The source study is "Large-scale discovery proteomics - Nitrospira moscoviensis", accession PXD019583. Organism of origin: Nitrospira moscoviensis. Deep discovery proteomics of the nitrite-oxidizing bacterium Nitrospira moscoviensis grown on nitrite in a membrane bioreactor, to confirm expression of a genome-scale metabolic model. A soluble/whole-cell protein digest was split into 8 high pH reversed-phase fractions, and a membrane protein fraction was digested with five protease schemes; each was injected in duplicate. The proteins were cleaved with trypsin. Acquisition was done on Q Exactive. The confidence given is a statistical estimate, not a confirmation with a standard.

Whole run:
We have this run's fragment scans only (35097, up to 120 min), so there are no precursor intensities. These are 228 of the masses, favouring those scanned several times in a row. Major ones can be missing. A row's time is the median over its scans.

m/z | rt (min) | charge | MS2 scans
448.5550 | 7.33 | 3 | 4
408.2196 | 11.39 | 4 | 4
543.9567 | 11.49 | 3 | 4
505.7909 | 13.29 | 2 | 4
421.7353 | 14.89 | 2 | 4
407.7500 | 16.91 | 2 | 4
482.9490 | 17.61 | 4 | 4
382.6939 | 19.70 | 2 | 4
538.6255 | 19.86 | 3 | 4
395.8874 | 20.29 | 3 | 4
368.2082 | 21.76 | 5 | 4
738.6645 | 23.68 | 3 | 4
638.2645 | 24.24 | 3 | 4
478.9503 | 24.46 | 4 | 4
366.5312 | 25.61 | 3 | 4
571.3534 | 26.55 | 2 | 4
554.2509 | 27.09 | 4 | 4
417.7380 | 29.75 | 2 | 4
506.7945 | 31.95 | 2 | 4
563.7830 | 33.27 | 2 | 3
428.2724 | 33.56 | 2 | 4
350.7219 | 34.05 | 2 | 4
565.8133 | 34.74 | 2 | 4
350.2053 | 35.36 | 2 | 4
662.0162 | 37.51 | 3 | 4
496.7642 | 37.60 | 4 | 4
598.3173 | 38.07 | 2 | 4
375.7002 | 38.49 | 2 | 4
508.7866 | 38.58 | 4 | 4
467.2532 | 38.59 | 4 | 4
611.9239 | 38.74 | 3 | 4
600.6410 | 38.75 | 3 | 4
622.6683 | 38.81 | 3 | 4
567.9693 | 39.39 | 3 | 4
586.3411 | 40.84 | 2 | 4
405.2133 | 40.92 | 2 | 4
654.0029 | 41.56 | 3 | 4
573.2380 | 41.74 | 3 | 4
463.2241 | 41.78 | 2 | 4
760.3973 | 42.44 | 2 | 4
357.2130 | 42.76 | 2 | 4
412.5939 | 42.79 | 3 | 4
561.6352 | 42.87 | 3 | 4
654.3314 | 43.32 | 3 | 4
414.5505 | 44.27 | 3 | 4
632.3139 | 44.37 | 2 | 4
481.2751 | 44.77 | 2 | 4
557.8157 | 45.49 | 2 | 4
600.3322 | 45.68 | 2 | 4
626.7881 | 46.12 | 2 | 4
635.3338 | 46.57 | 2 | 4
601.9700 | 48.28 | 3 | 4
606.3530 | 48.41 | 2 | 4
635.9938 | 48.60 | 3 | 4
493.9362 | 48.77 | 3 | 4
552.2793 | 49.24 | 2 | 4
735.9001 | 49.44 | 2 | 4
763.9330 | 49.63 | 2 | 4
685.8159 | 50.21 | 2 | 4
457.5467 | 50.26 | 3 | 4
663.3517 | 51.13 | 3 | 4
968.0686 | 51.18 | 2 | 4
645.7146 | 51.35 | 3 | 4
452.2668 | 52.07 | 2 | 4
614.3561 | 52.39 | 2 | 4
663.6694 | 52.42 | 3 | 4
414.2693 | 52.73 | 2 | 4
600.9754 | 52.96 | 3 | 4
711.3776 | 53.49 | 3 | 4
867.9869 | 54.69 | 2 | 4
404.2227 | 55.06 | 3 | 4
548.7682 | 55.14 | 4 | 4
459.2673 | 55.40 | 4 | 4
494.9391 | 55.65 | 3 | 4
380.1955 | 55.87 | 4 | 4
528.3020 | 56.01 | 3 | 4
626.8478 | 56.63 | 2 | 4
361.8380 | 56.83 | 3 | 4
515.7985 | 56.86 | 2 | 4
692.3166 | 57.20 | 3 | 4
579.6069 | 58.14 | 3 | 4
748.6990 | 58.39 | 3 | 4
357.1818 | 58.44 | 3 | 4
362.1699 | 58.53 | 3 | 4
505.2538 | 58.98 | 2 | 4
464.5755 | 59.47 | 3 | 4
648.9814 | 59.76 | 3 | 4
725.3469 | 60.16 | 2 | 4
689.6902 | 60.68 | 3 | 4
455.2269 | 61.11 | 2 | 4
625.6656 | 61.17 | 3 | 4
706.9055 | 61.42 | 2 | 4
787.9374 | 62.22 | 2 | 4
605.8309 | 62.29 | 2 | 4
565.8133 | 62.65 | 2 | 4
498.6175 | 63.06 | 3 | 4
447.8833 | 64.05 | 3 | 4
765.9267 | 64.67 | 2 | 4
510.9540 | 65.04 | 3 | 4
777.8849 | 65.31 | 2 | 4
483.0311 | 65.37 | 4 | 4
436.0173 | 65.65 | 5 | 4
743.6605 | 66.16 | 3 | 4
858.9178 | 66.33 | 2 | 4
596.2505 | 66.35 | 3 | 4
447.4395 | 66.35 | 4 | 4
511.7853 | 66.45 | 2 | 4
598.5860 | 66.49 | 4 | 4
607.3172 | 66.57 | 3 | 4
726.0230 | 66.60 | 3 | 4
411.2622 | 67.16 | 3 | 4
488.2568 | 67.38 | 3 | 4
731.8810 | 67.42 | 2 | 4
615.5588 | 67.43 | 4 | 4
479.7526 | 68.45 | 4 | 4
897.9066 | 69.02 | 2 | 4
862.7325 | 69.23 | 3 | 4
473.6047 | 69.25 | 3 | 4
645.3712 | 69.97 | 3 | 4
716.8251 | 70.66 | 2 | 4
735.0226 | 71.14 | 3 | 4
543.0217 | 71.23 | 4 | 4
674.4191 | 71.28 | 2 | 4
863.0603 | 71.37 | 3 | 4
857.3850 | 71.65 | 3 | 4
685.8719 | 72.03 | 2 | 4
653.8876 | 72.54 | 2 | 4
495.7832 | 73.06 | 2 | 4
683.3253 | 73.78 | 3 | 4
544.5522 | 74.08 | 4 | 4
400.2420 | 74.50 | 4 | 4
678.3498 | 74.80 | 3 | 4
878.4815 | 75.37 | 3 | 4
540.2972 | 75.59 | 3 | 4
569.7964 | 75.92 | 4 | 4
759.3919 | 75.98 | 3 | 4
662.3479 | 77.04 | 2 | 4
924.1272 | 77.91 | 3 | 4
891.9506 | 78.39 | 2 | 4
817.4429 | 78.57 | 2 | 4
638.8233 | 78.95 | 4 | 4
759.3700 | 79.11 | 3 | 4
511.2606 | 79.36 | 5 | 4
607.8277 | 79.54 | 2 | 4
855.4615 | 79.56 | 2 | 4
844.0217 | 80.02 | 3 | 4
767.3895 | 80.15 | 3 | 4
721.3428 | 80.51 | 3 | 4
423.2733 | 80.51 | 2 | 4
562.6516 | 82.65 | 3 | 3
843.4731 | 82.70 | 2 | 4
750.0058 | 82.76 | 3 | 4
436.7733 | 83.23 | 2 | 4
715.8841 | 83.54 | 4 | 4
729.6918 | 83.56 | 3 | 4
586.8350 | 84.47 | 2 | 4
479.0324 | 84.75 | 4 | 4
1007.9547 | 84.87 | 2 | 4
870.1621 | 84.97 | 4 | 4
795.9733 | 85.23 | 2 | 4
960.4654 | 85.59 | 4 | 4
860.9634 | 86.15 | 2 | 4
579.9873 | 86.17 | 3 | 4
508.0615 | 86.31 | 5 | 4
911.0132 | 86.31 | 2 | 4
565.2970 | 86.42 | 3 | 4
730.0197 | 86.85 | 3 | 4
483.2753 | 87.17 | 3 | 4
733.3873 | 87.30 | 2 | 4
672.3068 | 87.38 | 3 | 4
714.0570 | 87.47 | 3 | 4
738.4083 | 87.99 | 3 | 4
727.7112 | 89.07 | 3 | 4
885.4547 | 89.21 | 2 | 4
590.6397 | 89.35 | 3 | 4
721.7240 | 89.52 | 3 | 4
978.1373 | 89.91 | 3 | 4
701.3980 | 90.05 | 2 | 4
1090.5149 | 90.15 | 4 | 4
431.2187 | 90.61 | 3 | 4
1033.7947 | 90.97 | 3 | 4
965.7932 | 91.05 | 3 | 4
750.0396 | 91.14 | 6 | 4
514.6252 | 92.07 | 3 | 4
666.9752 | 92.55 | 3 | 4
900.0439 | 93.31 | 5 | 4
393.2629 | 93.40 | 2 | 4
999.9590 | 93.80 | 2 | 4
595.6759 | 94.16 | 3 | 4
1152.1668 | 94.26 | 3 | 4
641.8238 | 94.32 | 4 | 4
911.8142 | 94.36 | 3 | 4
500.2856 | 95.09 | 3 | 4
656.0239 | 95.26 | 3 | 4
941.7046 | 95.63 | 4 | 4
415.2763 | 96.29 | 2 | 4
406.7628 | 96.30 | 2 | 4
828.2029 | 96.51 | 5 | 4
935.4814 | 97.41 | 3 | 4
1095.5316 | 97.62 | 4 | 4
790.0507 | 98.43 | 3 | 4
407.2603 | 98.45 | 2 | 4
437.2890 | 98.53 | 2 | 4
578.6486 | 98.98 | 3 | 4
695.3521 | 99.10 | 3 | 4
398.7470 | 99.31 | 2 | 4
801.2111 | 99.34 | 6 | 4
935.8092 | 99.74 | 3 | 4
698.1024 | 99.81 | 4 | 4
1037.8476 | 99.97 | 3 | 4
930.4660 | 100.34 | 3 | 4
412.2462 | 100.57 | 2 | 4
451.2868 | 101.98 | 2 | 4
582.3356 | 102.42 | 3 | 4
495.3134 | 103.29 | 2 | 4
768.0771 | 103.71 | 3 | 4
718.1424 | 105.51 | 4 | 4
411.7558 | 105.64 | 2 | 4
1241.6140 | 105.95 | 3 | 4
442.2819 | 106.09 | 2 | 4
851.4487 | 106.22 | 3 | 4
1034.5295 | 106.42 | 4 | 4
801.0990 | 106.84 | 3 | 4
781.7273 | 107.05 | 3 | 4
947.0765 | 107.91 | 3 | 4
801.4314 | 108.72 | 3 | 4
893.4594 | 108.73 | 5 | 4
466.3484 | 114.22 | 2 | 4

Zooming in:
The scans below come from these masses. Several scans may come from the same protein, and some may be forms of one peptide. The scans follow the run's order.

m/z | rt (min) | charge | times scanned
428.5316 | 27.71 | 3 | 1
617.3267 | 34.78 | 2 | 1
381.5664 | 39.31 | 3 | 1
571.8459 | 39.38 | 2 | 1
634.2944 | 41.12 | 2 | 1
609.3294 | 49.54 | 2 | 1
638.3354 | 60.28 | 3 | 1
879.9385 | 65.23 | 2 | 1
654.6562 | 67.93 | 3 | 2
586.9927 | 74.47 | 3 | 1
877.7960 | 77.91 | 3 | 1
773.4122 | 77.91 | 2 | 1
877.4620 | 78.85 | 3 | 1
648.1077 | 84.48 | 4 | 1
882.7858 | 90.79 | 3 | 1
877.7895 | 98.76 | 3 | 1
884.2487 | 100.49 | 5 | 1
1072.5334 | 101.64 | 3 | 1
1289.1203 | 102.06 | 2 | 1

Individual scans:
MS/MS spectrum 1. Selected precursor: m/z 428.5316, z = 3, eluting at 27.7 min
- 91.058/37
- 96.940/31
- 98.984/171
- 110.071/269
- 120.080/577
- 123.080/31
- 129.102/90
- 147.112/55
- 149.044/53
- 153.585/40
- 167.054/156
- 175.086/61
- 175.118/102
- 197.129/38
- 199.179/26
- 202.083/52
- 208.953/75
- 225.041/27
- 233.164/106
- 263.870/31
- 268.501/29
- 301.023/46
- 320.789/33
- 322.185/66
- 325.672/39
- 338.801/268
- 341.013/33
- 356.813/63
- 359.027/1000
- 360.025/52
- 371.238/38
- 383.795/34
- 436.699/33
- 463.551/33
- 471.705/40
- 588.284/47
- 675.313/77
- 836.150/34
Putative peptide: FLSNM(+15.99)SHEFR - 90%
What each peak is: 120.080 is immonium F, 110.071 is immonium H, 233.164 is a2, 175.118 is y1, 675.313 is y5, 322.185 is y2, 588.284 is y4

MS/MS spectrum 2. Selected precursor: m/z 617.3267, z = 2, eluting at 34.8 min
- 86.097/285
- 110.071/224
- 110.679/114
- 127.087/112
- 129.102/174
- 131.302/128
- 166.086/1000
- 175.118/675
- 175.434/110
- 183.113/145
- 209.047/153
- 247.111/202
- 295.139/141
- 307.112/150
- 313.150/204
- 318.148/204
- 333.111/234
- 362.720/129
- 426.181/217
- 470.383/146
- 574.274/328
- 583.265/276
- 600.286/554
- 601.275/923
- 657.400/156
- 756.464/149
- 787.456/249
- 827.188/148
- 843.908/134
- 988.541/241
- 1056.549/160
Putative peptide: VM(+15.99)AELAQQLSK - 90%
What each peak is: 86.097 is immonium L/I, 787.456 is y7, 318.148 is b3, 247.111 is b2, 129.102 is y1-H2O, 183.113 is b2-CH4SO

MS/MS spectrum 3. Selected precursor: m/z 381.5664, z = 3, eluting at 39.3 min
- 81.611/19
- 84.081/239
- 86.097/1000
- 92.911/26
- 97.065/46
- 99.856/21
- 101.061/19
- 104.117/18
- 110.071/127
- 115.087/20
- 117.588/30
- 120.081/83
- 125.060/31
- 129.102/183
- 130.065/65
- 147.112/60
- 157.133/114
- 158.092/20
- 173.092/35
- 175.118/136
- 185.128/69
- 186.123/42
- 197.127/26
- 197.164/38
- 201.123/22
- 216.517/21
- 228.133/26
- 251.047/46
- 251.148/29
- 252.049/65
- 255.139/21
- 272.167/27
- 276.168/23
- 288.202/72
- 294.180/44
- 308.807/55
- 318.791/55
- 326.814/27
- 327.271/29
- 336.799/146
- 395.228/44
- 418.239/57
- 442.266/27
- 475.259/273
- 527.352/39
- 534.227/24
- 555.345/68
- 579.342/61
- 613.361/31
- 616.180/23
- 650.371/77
Putative peptide: KLAELLGGSVR - 99%
What each peak is: 86.097 is immonium L/I, 475.259 is y5, 84.081 is immonium K-NH3, 175.118 is y1, 157.133 is internal LA-CO, 185.128 is internal LA, 555.345 is b5, 418.239 is y4, 527.352 is a5, 442.266 is b4, 228.133 is internal LGG, 158.092 is y1-NH3

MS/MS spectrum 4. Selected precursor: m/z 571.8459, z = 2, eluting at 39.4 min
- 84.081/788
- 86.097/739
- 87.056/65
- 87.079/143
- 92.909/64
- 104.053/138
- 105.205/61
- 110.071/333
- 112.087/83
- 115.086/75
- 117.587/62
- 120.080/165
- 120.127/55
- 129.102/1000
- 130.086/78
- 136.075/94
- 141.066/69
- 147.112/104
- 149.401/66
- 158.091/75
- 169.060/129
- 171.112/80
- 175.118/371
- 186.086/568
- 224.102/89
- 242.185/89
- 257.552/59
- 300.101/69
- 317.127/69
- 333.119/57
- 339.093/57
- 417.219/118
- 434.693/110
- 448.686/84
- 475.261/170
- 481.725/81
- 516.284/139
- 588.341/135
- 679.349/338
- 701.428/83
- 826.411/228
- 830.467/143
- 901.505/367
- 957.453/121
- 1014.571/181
Putative peptide: KLAELLGGSVR - 99%
What each peak is: 84.081 is immonium K-NH3, 86.097 is immonium L/I, 175.118 is y1, 901.505 is y9, 475.261 is y5, 830.467 is y8, 588.341 is y6, 242.185 is b2, 112.087 is immonium R-NH3, 701.428 is y7, 158.091 is y1-NH3
Probably co-isolated: ANMFYVNQR (2+, m/z 571.77): 186.086 is b2, 317.127 is b3, 417.219 is y3, 516.284 is y4, 679.349 is y5, 826.411 is y6, 957.453 is y7

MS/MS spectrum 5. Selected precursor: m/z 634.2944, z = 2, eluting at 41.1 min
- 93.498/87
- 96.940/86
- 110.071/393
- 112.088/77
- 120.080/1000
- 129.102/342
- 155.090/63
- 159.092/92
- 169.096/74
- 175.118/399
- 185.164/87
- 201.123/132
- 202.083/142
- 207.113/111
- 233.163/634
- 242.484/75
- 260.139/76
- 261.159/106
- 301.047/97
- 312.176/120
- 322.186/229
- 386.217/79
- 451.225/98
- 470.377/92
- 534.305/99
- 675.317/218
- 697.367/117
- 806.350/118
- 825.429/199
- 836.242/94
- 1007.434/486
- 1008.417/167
Compared with scan 1, the neutral mass is about 16.00 Da lighter. The peaks in common include that scan's y1, y2 and y5.
Putative peptide: FLSNMSHEFR - 99%
What each peak is: 120.080 is immonium F, 233.163 is a2, 1007.434 is y8, 175.118 is y1, 110.071 is immonium H, 322.186 is y2, 675.317 is y5, 202.083 is internal SN, 201.123 is internal LS, 806.350 is y6, 261.159 is b2, 451.225 is y3, 112.088 is immonium R-NH3

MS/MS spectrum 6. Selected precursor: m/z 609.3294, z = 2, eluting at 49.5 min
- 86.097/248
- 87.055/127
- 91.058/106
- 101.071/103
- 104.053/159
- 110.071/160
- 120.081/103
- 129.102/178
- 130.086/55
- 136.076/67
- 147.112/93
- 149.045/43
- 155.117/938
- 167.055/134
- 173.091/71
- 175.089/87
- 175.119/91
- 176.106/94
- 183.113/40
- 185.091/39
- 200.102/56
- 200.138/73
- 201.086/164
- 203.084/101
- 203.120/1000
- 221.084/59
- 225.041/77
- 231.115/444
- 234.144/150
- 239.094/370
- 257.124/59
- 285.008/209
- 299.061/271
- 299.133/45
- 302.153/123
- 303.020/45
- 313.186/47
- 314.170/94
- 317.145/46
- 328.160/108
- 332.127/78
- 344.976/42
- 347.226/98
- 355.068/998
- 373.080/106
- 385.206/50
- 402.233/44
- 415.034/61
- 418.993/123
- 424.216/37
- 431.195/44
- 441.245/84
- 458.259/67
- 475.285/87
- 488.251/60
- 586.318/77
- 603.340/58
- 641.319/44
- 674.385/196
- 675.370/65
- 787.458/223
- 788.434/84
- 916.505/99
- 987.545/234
Against scan 2, this peptide measures about 15.99 Da lighter. The peaks in common include that scan's y7. Shifted by that mass: scan 2's b2 to 231.115, b3 to 302.153.
Putative peptide: VMAELAQQLSK - 99%
What each peak is: 203.120 is a2, 231.115 is b2, 86.097 is immonium L/I, 987.545 is y9, 787.458 is y7, 674.385 is y6, 129.102 is y1-H2O, 104.053 is immonium M, 234.144 is y2, 302.153 is b3, 328.160 is internal AQQ, 101.071 is immonium Q, 916.505 is y8, 347.226 is y3, 314.170 is internal AEL, 147.112 is y1, 475.285 is y4, 441.245 is internal LAQQ, 332.127 is internal MAE, 586.318 is y5-NH3, 458.259 is y4-NH3, 603.340 is y5, 130.086 is y1-NH3, 385.206 is internal AELA, 313.186 is internal LAQ, 431.195 is b4

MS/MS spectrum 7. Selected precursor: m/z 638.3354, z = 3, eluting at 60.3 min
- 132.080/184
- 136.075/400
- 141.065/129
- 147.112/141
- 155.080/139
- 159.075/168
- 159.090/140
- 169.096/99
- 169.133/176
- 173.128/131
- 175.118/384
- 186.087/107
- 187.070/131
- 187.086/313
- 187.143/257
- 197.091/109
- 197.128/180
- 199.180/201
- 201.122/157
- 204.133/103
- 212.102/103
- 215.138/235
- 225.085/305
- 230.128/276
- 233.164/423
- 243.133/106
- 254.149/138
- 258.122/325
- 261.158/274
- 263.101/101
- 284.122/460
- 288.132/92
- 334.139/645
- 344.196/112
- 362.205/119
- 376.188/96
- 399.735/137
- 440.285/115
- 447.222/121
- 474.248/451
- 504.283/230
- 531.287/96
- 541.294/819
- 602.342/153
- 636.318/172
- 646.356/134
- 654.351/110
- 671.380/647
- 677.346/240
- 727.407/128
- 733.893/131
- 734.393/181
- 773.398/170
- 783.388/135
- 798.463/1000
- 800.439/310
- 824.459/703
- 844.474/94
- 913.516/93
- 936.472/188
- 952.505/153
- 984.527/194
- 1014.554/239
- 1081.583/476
Putative peptide: ADFLLSANPGEPVKPMAR - 99%
What each peak is: 798.463 is y7, 541.294 is y10 2+, 334.139 is b3, 1081.583 is y10, 284.122 is internal PGE, 474.248 is y4, 175.118 is y1, 677.346 is y13 2+, 984.527 is y9, 734.393 is y14 2+ isotope, 159.075 is a2, 602.342 is y5, 399.735 is y7 2+, 187.070 is b2, 733.893 is y14 2+, 447.222 is b4, 376.188 is internal DFL

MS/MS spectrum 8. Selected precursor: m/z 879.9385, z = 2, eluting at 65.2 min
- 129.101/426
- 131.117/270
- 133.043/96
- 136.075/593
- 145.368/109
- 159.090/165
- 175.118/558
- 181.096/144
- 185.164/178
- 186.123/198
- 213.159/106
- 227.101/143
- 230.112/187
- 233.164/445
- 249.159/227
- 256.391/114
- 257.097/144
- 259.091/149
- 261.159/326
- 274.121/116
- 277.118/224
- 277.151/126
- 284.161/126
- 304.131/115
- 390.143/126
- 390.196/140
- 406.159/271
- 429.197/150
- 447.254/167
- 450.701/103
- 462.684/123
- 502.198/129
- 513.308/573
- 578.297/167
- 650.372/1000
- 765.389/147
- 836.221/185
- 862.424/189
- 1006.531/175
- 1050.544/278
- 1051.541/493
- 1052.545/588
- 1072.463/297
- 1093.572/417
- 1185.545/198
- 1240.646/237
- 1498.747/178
Putative peptide: IFEEFSQIDHPIQR - 99%
What each peak is: 650.372 is y5, 513.308 is y4, 175.118 is y1, 233.164 is a2, 1093.572 is y9, 261.159 is b2, 406.159 is internal FEE, 1240.646 is y10, 1498.747 is y12, 1006.531 is y8, 765.389 is y6, 390.196 is b3
Probably co-isolated: LC(+57.02)TQYC(+57.02)PEANTILYSDEMGKDK (3+, m/z 879.39): 274.121 is b2, 447.254 is y4, 578.297 is y5, 1072.463 is y9, 1185.545 is y10

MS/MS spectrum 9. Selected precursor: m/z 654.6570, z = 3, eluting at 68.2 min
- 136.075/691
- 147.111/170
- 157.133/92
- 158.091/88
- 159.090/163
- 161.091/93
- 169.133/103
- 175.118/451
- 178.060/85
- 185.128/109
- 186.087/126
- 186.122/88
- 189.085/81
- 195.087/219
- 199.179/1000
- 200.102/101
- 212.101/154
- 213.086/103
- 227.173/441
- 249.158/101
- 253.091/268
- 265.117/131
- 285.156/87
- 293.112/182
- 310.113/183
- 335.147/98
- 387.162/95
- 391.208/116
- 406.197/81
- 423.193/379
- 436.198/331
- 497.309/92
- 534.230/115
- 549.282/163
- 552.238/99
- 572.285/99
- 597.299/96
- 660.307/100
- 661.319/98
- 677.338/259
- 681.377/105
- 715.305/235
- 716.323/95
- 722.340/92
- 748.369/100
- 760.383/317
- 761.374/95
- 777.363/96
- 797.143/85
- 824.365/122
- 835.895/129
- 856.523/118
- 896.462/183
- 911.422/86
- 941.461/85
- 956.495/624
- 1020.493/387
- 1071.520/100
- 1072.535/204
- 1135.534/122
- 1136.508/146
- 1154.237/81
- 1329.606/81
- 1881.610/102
Putative peptide: LLYELGHDPVM(+15.99)QLTC(+57.02)R isolated at M+1 - 99%
What each peak is: 199.179 is a2, 136.075 is immonium Y, 956.495 is y8-CH4SO, 175.118 is y1, 227.173 is b2, 1020.493 is y8, 436.198 is y3, 677.338 is y5, 310.113 is internal GHD, 549.282 is y4, 1135.534 is y9, 824.365 is y6, 660.307 is y5-NH3, 1071.520 is y9-CH4SO, 335.147 is y2, 777.363 is y13-H2O 2+, 158.091 is y1-NH3, 941.461 is b8, 406.197 is internal LYE, 1329.606 is y11

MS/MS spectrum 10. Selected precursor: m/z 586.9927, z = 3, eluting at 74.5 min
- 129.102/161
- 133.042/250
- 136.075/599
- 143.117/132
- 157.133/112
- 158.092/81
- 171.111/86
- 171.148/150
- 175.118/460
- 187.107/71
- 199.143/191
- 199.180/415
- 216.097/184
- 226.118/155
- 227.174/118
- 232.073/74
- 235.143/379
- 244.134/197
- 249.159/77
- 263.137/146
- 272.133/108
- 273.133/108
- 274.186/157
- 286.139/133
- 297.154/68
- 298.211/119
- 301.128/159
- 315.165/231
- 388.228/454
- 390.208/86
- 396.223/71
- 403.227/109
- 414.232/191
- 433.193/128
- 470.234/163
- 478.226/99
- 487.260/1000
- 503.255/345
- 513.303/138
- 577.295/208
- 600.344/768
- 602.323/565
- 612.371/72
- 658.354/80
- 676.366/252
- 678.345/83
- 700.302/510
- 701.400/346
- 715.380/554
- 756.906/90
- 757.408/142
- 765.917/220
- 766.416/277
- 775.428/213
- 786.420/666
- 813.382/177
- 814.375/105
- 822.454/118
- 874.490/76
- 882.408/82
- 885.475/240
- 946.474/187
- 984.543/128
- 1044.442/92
Putative peptide: YVSQVVVVVADLPQSR - 99%
What each peak is: 487.260 is y4, 600.344 is y5, 136.075 is immonium Y, 175.118 is y1, 235.143 is a2, 676.366 is b6, 885.475 is y8, 315.165 is internal VSQ, 775.428 is b7, 577.295 is b5, 244.134 is y4 2+, 414.232 is internal VSQV, 199.143 is internal VV, 216.097 is internal SQ, 470.234 is y4-NH3, 226.118 is internal PQ, 171.148 is internal VV-CO, 263.137 is b2, 286.139 is internal VAD, 143.117 is internal VA-CO, 984.543 is y9, 298.211 is internal VVV, 478.226 is b4, 171.111 is internal VA, 390.208 is y3, 158.092 is y1-NH3, 658.354 is b6-H2O, 874.490 is b8, 187.107 is internal VS, 297.154 is internal VSQ-H2O

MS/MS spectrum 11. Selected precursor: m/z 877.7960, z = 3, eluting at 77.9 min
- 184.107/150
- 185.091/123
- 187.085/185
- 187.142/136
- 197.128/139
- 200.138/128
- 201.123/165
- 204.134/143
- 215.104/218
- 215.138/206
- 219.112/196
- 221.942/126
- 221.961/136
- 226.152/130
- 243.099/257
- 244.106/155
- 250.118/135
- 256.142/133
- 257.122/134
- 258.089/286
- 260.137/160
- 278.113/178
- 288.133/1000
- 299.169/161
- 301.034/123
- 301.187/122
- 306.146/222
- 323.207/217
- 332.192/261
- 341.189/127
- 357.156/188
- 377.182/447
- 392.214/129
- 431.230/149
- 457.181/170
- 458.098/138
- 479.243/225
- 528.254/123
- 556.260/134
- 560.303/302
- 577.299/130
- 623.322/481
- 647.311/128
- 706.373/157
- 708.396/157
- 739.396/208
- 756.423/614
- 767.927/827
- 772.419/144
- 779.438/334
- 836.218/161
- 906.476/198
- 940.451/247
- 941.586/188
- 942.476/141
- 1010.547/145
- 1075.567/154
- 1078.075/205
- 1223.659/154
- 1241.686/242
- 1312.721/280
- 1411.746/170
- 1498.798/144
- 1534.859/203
Putative peptide: GTFAVTIEYNPPKGTNIAPVLDNAK isolated at M+1 - 90%
What each peak is: 288.133 is b3-H2O, 767.927 is y15 2+, 756.423 is y7, 377.182 is b4, 560.303 is y5, 332.192 is y3, 306.146 is b3, 323.207 is internal PPK, 739.396 is y7-NH3, 1078.075 is y20 2+, 1534.859 is y15, 906.476 is y17 2+, 201.123 is y2-NH3, 299.169 is internal NIA, 577.299 is b6, 200.138 is y2-H2O

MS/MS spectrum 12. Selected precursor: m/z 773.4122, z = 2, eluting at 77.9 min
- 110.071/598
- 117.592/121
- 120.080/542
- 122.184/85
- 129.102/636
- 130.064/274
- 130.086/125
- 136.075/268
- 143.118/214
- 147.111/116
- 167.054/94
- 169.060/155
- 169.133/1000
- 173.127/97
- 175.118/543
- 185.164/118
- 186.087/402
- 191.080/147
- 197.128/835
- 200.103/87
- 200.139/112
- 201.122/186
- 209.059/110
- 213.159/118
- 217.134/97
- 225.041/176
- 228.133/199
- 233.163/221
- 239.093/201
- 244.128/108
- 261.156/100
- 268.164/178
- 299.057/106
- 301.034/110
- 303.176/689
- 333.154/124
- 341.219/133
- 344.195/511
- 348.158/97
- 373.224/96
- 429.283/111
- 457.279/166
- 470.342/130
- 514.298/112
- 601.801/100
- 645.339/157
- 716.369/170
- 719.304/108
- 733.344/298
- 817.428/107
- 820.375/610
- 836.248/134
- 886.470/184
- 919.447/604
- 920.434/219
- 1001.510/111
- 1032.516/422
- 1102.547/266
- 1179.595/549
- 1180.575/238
Putative peptide: GIPVFIVSSVEDQR - 99%
What each peak is: 303.176 is y2, 820.375 is y7, 919.447 is y8, 1179.595 is y10, 175.118 is y1, 120.080 is immonium F, 344.195 is internal PVF, 733.344 is y6, 143.118 is a2, 268.164 is b3, 457.279 is internal IPVF, 514.298 is b5

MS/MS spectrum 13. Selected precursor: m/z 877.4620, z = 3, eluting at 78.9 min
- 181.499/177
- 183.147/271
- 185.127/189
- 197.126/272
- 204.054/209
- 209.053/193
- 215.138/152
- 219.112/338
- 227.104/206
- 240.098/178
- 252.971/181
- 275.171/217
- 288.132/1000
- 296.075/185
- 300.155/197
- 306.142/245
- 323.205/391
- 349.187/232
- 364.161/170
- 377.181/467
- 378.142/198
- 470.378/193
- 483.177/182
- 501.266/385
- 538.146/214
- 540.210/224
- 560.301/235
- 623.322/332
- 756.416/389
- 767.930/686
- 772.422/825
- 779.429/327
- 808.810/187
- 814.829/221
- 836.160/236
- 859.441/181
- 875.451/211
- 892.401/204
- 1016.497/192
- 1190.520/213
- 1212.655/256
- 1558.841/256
Putative peptide: GTFAVTIEYNPPKGTNIAPVLDNAK - 90%
What each peak is: 288.132 is b3-H2O, 767.930 is y15 2+, 377.181 is b4, 323.205 is internal PPK, 756.416 is y7, 1212.655 is y12, 306.142 is b3, 560.301 is y5, 349.187 is a4

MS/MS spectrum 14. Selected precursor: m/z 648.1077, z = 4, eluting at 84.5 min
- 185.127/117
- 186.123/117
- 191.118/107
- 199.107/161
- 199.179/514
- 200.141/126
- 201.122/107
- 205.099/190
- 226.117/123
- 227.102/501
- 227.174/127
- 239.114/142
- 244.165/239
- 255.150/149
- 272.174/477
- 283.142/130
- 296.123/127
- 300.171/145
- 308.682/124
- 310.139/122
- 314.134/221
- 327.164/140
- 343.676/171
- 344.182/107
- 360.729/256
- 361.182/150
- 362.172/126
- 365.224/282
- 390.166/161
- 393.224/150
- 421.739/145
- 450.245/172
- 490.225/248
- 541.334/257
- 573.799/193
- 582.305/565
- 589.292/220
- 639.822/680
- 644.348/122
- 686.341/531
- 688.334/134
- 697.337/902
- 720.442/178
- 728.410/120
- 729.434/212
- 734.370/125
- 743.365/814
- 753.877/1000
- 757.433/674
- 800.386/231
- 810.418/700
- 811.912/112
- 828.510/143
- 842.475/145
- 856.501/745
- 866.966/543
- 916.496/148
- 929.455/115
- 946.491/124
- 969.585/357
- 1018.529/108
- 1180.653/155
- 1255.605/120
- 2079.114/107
Putative peptide: IAAHGPPLVLIIDDQEADRYILR isolated at M+1 - 99%
What each peak is: 753.877 is y12 2+, 697.337 is y11 2+, 856.501 is b9, 810.418 is y13 2+, 639.822 is y10 2+, 757.433 is b8, 582.305 is y9 2+, 866.966 is y14 2+, 199.179 is internal LI-CO, 969.585 is b10, 360.729 is y5 2+, 729.434 is a8, 573.799 is y9-NH3 2+, 720.442 is y5, 450.245 is b5, 393.224 is b4, 916.496 is y15 2+, 828.510 is a9, 688.334 is y11-H2O 2+, 227.174 is internal LI, 644.348 is b7, 185.127 is b2, 1018.529 is y8-NH3

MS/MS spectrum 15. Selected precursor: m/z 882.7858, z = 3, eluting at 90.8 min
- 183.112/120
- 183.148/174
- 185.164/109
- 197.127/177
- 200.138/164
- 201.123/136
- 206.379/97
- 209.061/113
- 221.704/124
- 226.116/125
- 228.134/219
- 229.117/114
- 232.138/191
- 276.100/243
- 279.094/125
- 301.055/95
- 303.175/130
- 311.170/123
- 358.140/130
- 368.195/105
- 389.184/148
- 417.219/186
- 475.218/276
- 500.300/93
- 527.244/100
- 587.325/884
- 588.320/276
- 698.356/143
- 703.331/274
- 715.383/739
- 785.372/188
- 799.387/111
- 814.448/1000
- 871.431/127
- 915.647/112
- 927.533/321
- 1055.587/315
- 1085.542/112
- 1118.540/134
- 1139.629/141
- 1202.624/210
Putative peptide: EAKPVYDLDSVQVM(+15.99)QLVQGLNAGR - 90%
What each peak is: 814.448 is y8, 587.325 is y6, 715.383 is y7, 927.533 is y9, 1055.587 is y10, 475.218 is internal PVYD, 703.331 is internal PVYDLD, 276.100 is internal M(+15.99)Q, 228.134 is internal VQ, 1202.624 is y11, 232.138 is y2, 785.372 is b7-H2O, 417.219 is y4, 197.127 is internal PV, 200.138 is internal AK, 389.184 is internal M(+15.99)QL, 698.356 is y7-NH3, 201.123 is internal DL-CO, 1118.540 is b10, 303.175 is y3, 279.094 is internal YD, 311.170 is b3-H2O, 229.117 is internal DL

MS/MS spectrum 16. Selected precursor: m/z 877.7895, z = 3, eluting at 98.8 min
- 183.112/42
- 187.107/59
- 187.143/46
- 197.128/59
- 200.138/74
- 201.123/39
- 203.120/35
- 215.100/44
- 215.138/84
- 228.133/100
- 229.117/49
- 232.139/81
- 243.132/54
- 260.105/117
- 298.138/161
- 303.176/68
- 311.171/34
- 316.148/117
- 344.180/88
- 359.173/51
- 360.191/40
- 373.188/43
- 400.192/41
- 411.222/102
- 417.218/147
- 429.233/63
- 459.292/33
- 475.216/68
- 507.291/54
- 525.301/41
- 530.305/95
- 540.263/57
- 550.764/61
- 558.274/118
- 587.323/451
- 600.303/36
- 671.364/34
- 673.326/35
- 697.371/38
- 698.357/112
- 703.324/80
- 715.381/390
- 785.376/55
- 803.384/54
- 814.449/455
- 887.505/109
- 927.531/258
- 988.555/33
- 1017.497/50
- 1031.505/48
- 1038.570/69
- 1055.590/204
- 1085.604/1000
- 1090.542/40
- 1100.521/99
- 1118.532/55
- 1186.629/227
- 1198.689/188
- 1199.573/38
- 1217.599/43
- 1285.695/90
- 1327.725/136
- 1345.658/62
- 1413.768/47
Putative peptide: EAKPVYDLDSVQVMQLVQGLNAGR isolated at M+1 - 99%
What each peak is: 814.449 is y8, 587.323 is y6, 715.381 is y7, 927.531 is y9, 1186.629 is y11, 1055.590 is y10, 298.138 is internal LDS-H2O, 417.218 is y4, 316.148 is internal LDS, 260.105 is internal MQ, 698.357 is y7-NH3, 228.133 is internal VQ, 1100.521 is b10-H2O, 530.305 is y5, 1285.695 is y12, 232.139 is y2, 703.324 is internal PVYDLD, 200.138 is internal AK, 1038.570 is y10-NH3, 303.176 is y3, 475.216 is internal PVYD, 1345.658 is b12, 550.764 is b10-H2O 2+, 187.107 is internal SV, 197.128 is internal PV, 785.376 is b7-H2O, 1118.532 is b10, 803.384 is b7, 507.291 is b5-H2O, 359.173 is internal QVM, 229.117 is internal DL, 1031.505 is b9, 1413.768 is y13, 373.188 is internal MQL, 1217.599 is b11, 525.301 is b5, 400.192 is y4-NH3, 360.191 is internal PVY, 1090.542 is a10, 201.123 is internal DL-CO, 600.303 is b11-H2O 2+, 673.326 is b12 2+, 311.171 is b3-H2O

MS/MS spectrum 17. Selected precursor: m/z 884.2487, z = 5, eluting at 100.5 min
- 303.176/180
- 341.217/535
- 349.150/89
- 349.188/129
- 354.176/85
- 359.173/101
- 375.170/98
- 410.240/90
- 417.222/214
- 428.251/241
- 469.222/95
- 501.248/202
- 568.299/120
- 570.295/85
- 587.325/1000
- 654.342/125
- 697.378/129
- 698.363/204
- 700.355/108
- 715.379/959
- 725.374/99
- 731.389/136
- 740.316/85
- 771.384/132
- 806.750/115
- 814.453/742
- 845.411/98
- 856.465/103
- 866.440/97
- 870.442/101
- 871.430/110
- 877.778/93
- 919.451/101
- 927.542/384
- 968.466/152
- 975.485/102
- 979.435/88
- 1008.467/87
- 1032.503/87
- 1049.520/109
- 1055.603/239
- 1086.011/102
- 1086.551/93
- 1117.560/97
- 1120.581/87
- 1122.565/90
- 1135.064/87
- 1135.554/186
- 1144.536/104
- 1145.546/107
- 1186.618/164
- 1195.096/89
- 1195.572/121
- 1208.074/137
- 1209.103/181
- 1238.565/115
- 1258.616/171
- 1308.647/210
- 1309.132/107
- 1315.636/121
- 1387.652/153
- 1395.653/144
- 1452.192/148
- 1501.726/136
Putative peptide: NILC(+57.02)LTGDYPTVGDHKEAKPVYDLDSVQVMQLVQGLNAGR isolated at M+3 - 90%
What each peak is: 587.325 is y6, 715.379 is b6, 814.453 is y8, 341.217 is b3, 927.542 is y9, 1055.603 is y10, 417.222 is y4, 698.363 is b6-NH3, 501.248 is b4, 303.176 is y3, 1186.618 is y11, 1387.652 is b13-NH3, 697.378 is b6-H2O, 359.173 is internal QVM, 375.170 is internal C(+57.02)LT, 570.295 is y6-NH3

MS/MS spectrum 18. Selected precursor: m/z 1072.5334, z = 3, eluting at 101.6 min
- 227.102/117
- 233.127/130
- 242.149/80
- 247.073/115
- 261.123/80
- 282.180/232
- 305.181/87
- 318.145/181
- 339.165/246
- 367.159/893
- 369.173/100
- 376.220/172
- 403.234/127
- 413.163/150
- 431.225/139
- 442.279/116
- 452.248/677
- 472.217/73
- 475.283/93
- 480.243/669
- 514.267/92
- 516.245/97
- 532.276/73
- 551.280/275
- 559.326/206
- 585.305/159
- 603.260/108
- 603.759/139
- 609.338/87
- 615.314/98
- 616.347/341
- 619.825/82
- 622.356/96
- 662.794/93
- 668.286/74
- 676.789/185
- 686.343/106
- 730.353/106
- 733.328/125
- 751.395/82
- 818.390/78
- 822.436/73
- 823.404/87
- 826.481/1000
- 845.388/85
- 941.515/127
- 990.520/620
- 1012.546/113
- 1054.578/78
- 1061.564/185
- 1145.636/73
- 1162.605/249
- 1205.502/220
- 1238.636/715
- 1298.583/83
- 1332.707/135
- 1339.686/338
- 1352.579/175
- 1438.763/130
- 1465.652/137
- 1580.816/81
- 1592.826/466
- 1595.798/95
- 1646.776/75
Putative peptide: DMAGNKLDGSTDFLIGAAVTPEADPLGPMLAK - 90%
What each peak is: 826.481 is y8, 1238.636 is y12, 616.347 is y6, 1339.686 is y13, 1205.502 is b12, 559.326 is y5, 676.789 is b13 2+, 1352.579 is b13, 413.163 is internal PEAD, 603.759 is b12 2+ isotope, 1465.652 is b14, 1438.763 is y14, 941.515 is y9, 733.328 is b14 2+, 247.073 is b2, 1012.546 is y10, 603.260 is b12 2+, 730.353 is b7, 609.338 is internal PLGPML, 845.388 is b8, 619.825 is y12 2+, 1580.816 is y16, 242.149 is internal IGA, 1054.578 is y21-H2O 2+, 818.390 is b16 2+, 668.286 is b13-NH3 2+

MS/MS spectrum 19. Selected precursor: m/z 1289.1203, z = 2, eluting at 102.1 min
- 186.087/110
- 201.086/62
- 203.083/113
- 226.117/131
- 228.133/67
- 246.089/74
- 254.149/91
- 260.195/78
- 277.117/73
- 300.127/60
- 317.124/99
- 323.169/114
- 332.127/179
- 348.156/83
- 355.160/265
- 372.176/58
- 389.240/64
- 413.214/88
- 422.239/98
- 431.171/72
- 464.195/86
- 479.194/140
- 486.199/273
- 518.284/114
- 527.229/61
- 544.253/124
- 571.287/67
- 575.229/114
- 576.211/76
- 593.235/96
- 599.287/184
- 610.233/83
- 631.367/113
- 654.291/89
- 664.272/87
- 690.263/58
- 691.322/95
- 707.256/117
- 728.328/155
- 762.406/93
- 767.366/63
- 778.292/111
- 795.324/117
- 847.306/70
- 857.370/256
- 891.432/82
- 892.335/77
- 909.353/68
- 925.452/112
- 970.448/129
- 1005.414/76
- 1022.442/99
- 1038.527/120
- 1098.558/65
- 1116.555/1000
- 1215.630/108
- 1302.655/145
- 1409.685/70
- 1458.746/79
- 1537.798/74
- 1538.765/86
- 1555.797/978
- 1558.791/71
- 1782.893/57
Putative peptide: MAEFMNANIPGVSVPQEMIEELK - 99%
What each peak is: 1116.555 is y9, 1555.797 is y14, 486.199 is internal PQEM, 355.160 is internal PQE, 599.287 is internal PQEMI, 332.127 is b3, 728.328 is internal PQEMIE, 1302.655 is y11, 479.194 is b4, 226.117 is internal PQ, 795.324 is b7, 707.256 is b6-NH3, 518.284 is y4, 203.083 is b2, 631.367 is y5, 778.292 is b7-NH3, 186.087 is internal NA, 1215.630 is y10, 1022.442 is b9, 317.124 is internal MNA, 762.406 is y6, 254.149 is internal PGV, 413.214 is internal NANI, 464.195 is internal FMNA, 1538.765 is y14-NH3, 610.233 is b5, 348.156 is internal AEF, 891.432 is y7, 1458.746 is y13, 260.195 is y2, 892.335 is b8-NH3, 1005.414 is b9-NH3, 1537.798 is y14-H2O, 246.089 is internal MN, 277.117 is internal EF, 431.171 is internal MNAN, 909.353 is b8, 228.133 is internal NI, 1098.558 is y9-H2O, 389.240 is y3, 201.086 is internal AE, 300.127 is internal NAN, 372.176 is internal IEE

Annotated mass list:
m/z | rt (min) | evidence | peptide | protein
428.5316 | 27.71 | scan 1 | FLSNM(+15.99)SHEFR | histidine kinase (A0A0K2GDR0)
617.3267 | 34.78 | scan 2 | VM(+15.99)AELAQQLSK | recN
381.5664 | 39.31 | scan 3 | KLAELLGGSVR | histidine kinase (A0A0K2GDR0)
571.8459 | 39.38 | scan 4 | KLAELLGGSVR | histidine kinase (A0A0K2GDR0)
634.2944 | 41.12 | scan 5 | FLSNMSHEFR | histidine kinase (A0A0K2GDR0)
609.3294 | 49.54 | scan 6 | VMAELAQQLSK | recN
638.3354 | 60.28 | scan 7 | ADFLLSANPGEPVKPMAR | recN
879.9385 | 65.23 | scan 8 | IFEEFSQIDHPIQR | histidine kinase (A0A0K2GDR0)
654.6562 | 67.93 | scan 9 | LLYELGHDPVM(+15.99)QLTC(+57.02)R isolated at M+1 | metF
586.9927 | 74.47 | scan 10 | YVSQVVVVVADLPQSR | DUF4136 domain-containing protein (A0A0K2G8P2)
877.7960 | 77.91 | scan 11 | GTFAVTIEYNPPKGTNIAPVLDNAK isolated at M+1 | metF
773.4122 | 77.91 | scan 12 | GIPVFIVSSVEDQR | histidine kinase (A0A0K2GDR0)
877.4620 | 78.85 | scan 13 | GTFAVTIEYNPPKGTNIAPVLDNAK | metF
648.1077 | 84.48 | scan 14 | IAAHGPPLVLIIDDQEADRYILR isolated at M+1 | histidine kinase (A0A0K2GDR0)
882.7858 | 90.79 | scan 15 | EAKPVYDLDSVQVM(+15.99)QLVQGLNAGR | metF
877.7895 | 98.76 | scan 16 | EAKPVYDLDSVQVMQLVQGLNAGR isolated at M+1 | metF
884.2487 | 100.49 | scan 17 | NILC(+57.02)LTGDYPTVGDHKEAKPVYDLDSVQVMQLVQGLNAGR isolated at M+3 | metF
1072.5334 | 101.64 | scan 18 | DMAGNKLDGSTDFLIGAAVTPEADPLGPMLAK | metF
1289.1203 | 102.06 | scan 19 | MAEFMNANIPGVSVPQEMIEELK | metF

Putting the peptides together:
- Scans 1, 3, 4, 5, 8, 12 and 14: 5 peptides of histidine kinase (NITMOv2_2683, A0A0K2GDR0). These scans cover residues 227-236, 394-407, 421-431, 546-559 and 592-614 of its 723 residues.
- Scans 2, 6 and 7: 2 peptides of DNA repair protein RecN (recN, A0A0K2GA97). These scans cover residues 357-367 and 415-432 of its 559 residues.
- Scans 9, 11, 13, 15, 16, 17, 18 and 19: 6 peptides of Methylenetetrahydrofolate reductase (metF, A0A0K2G846). These scans cover residues 16-40, 69-84, 105-176 and 225-247 of its 296 residues.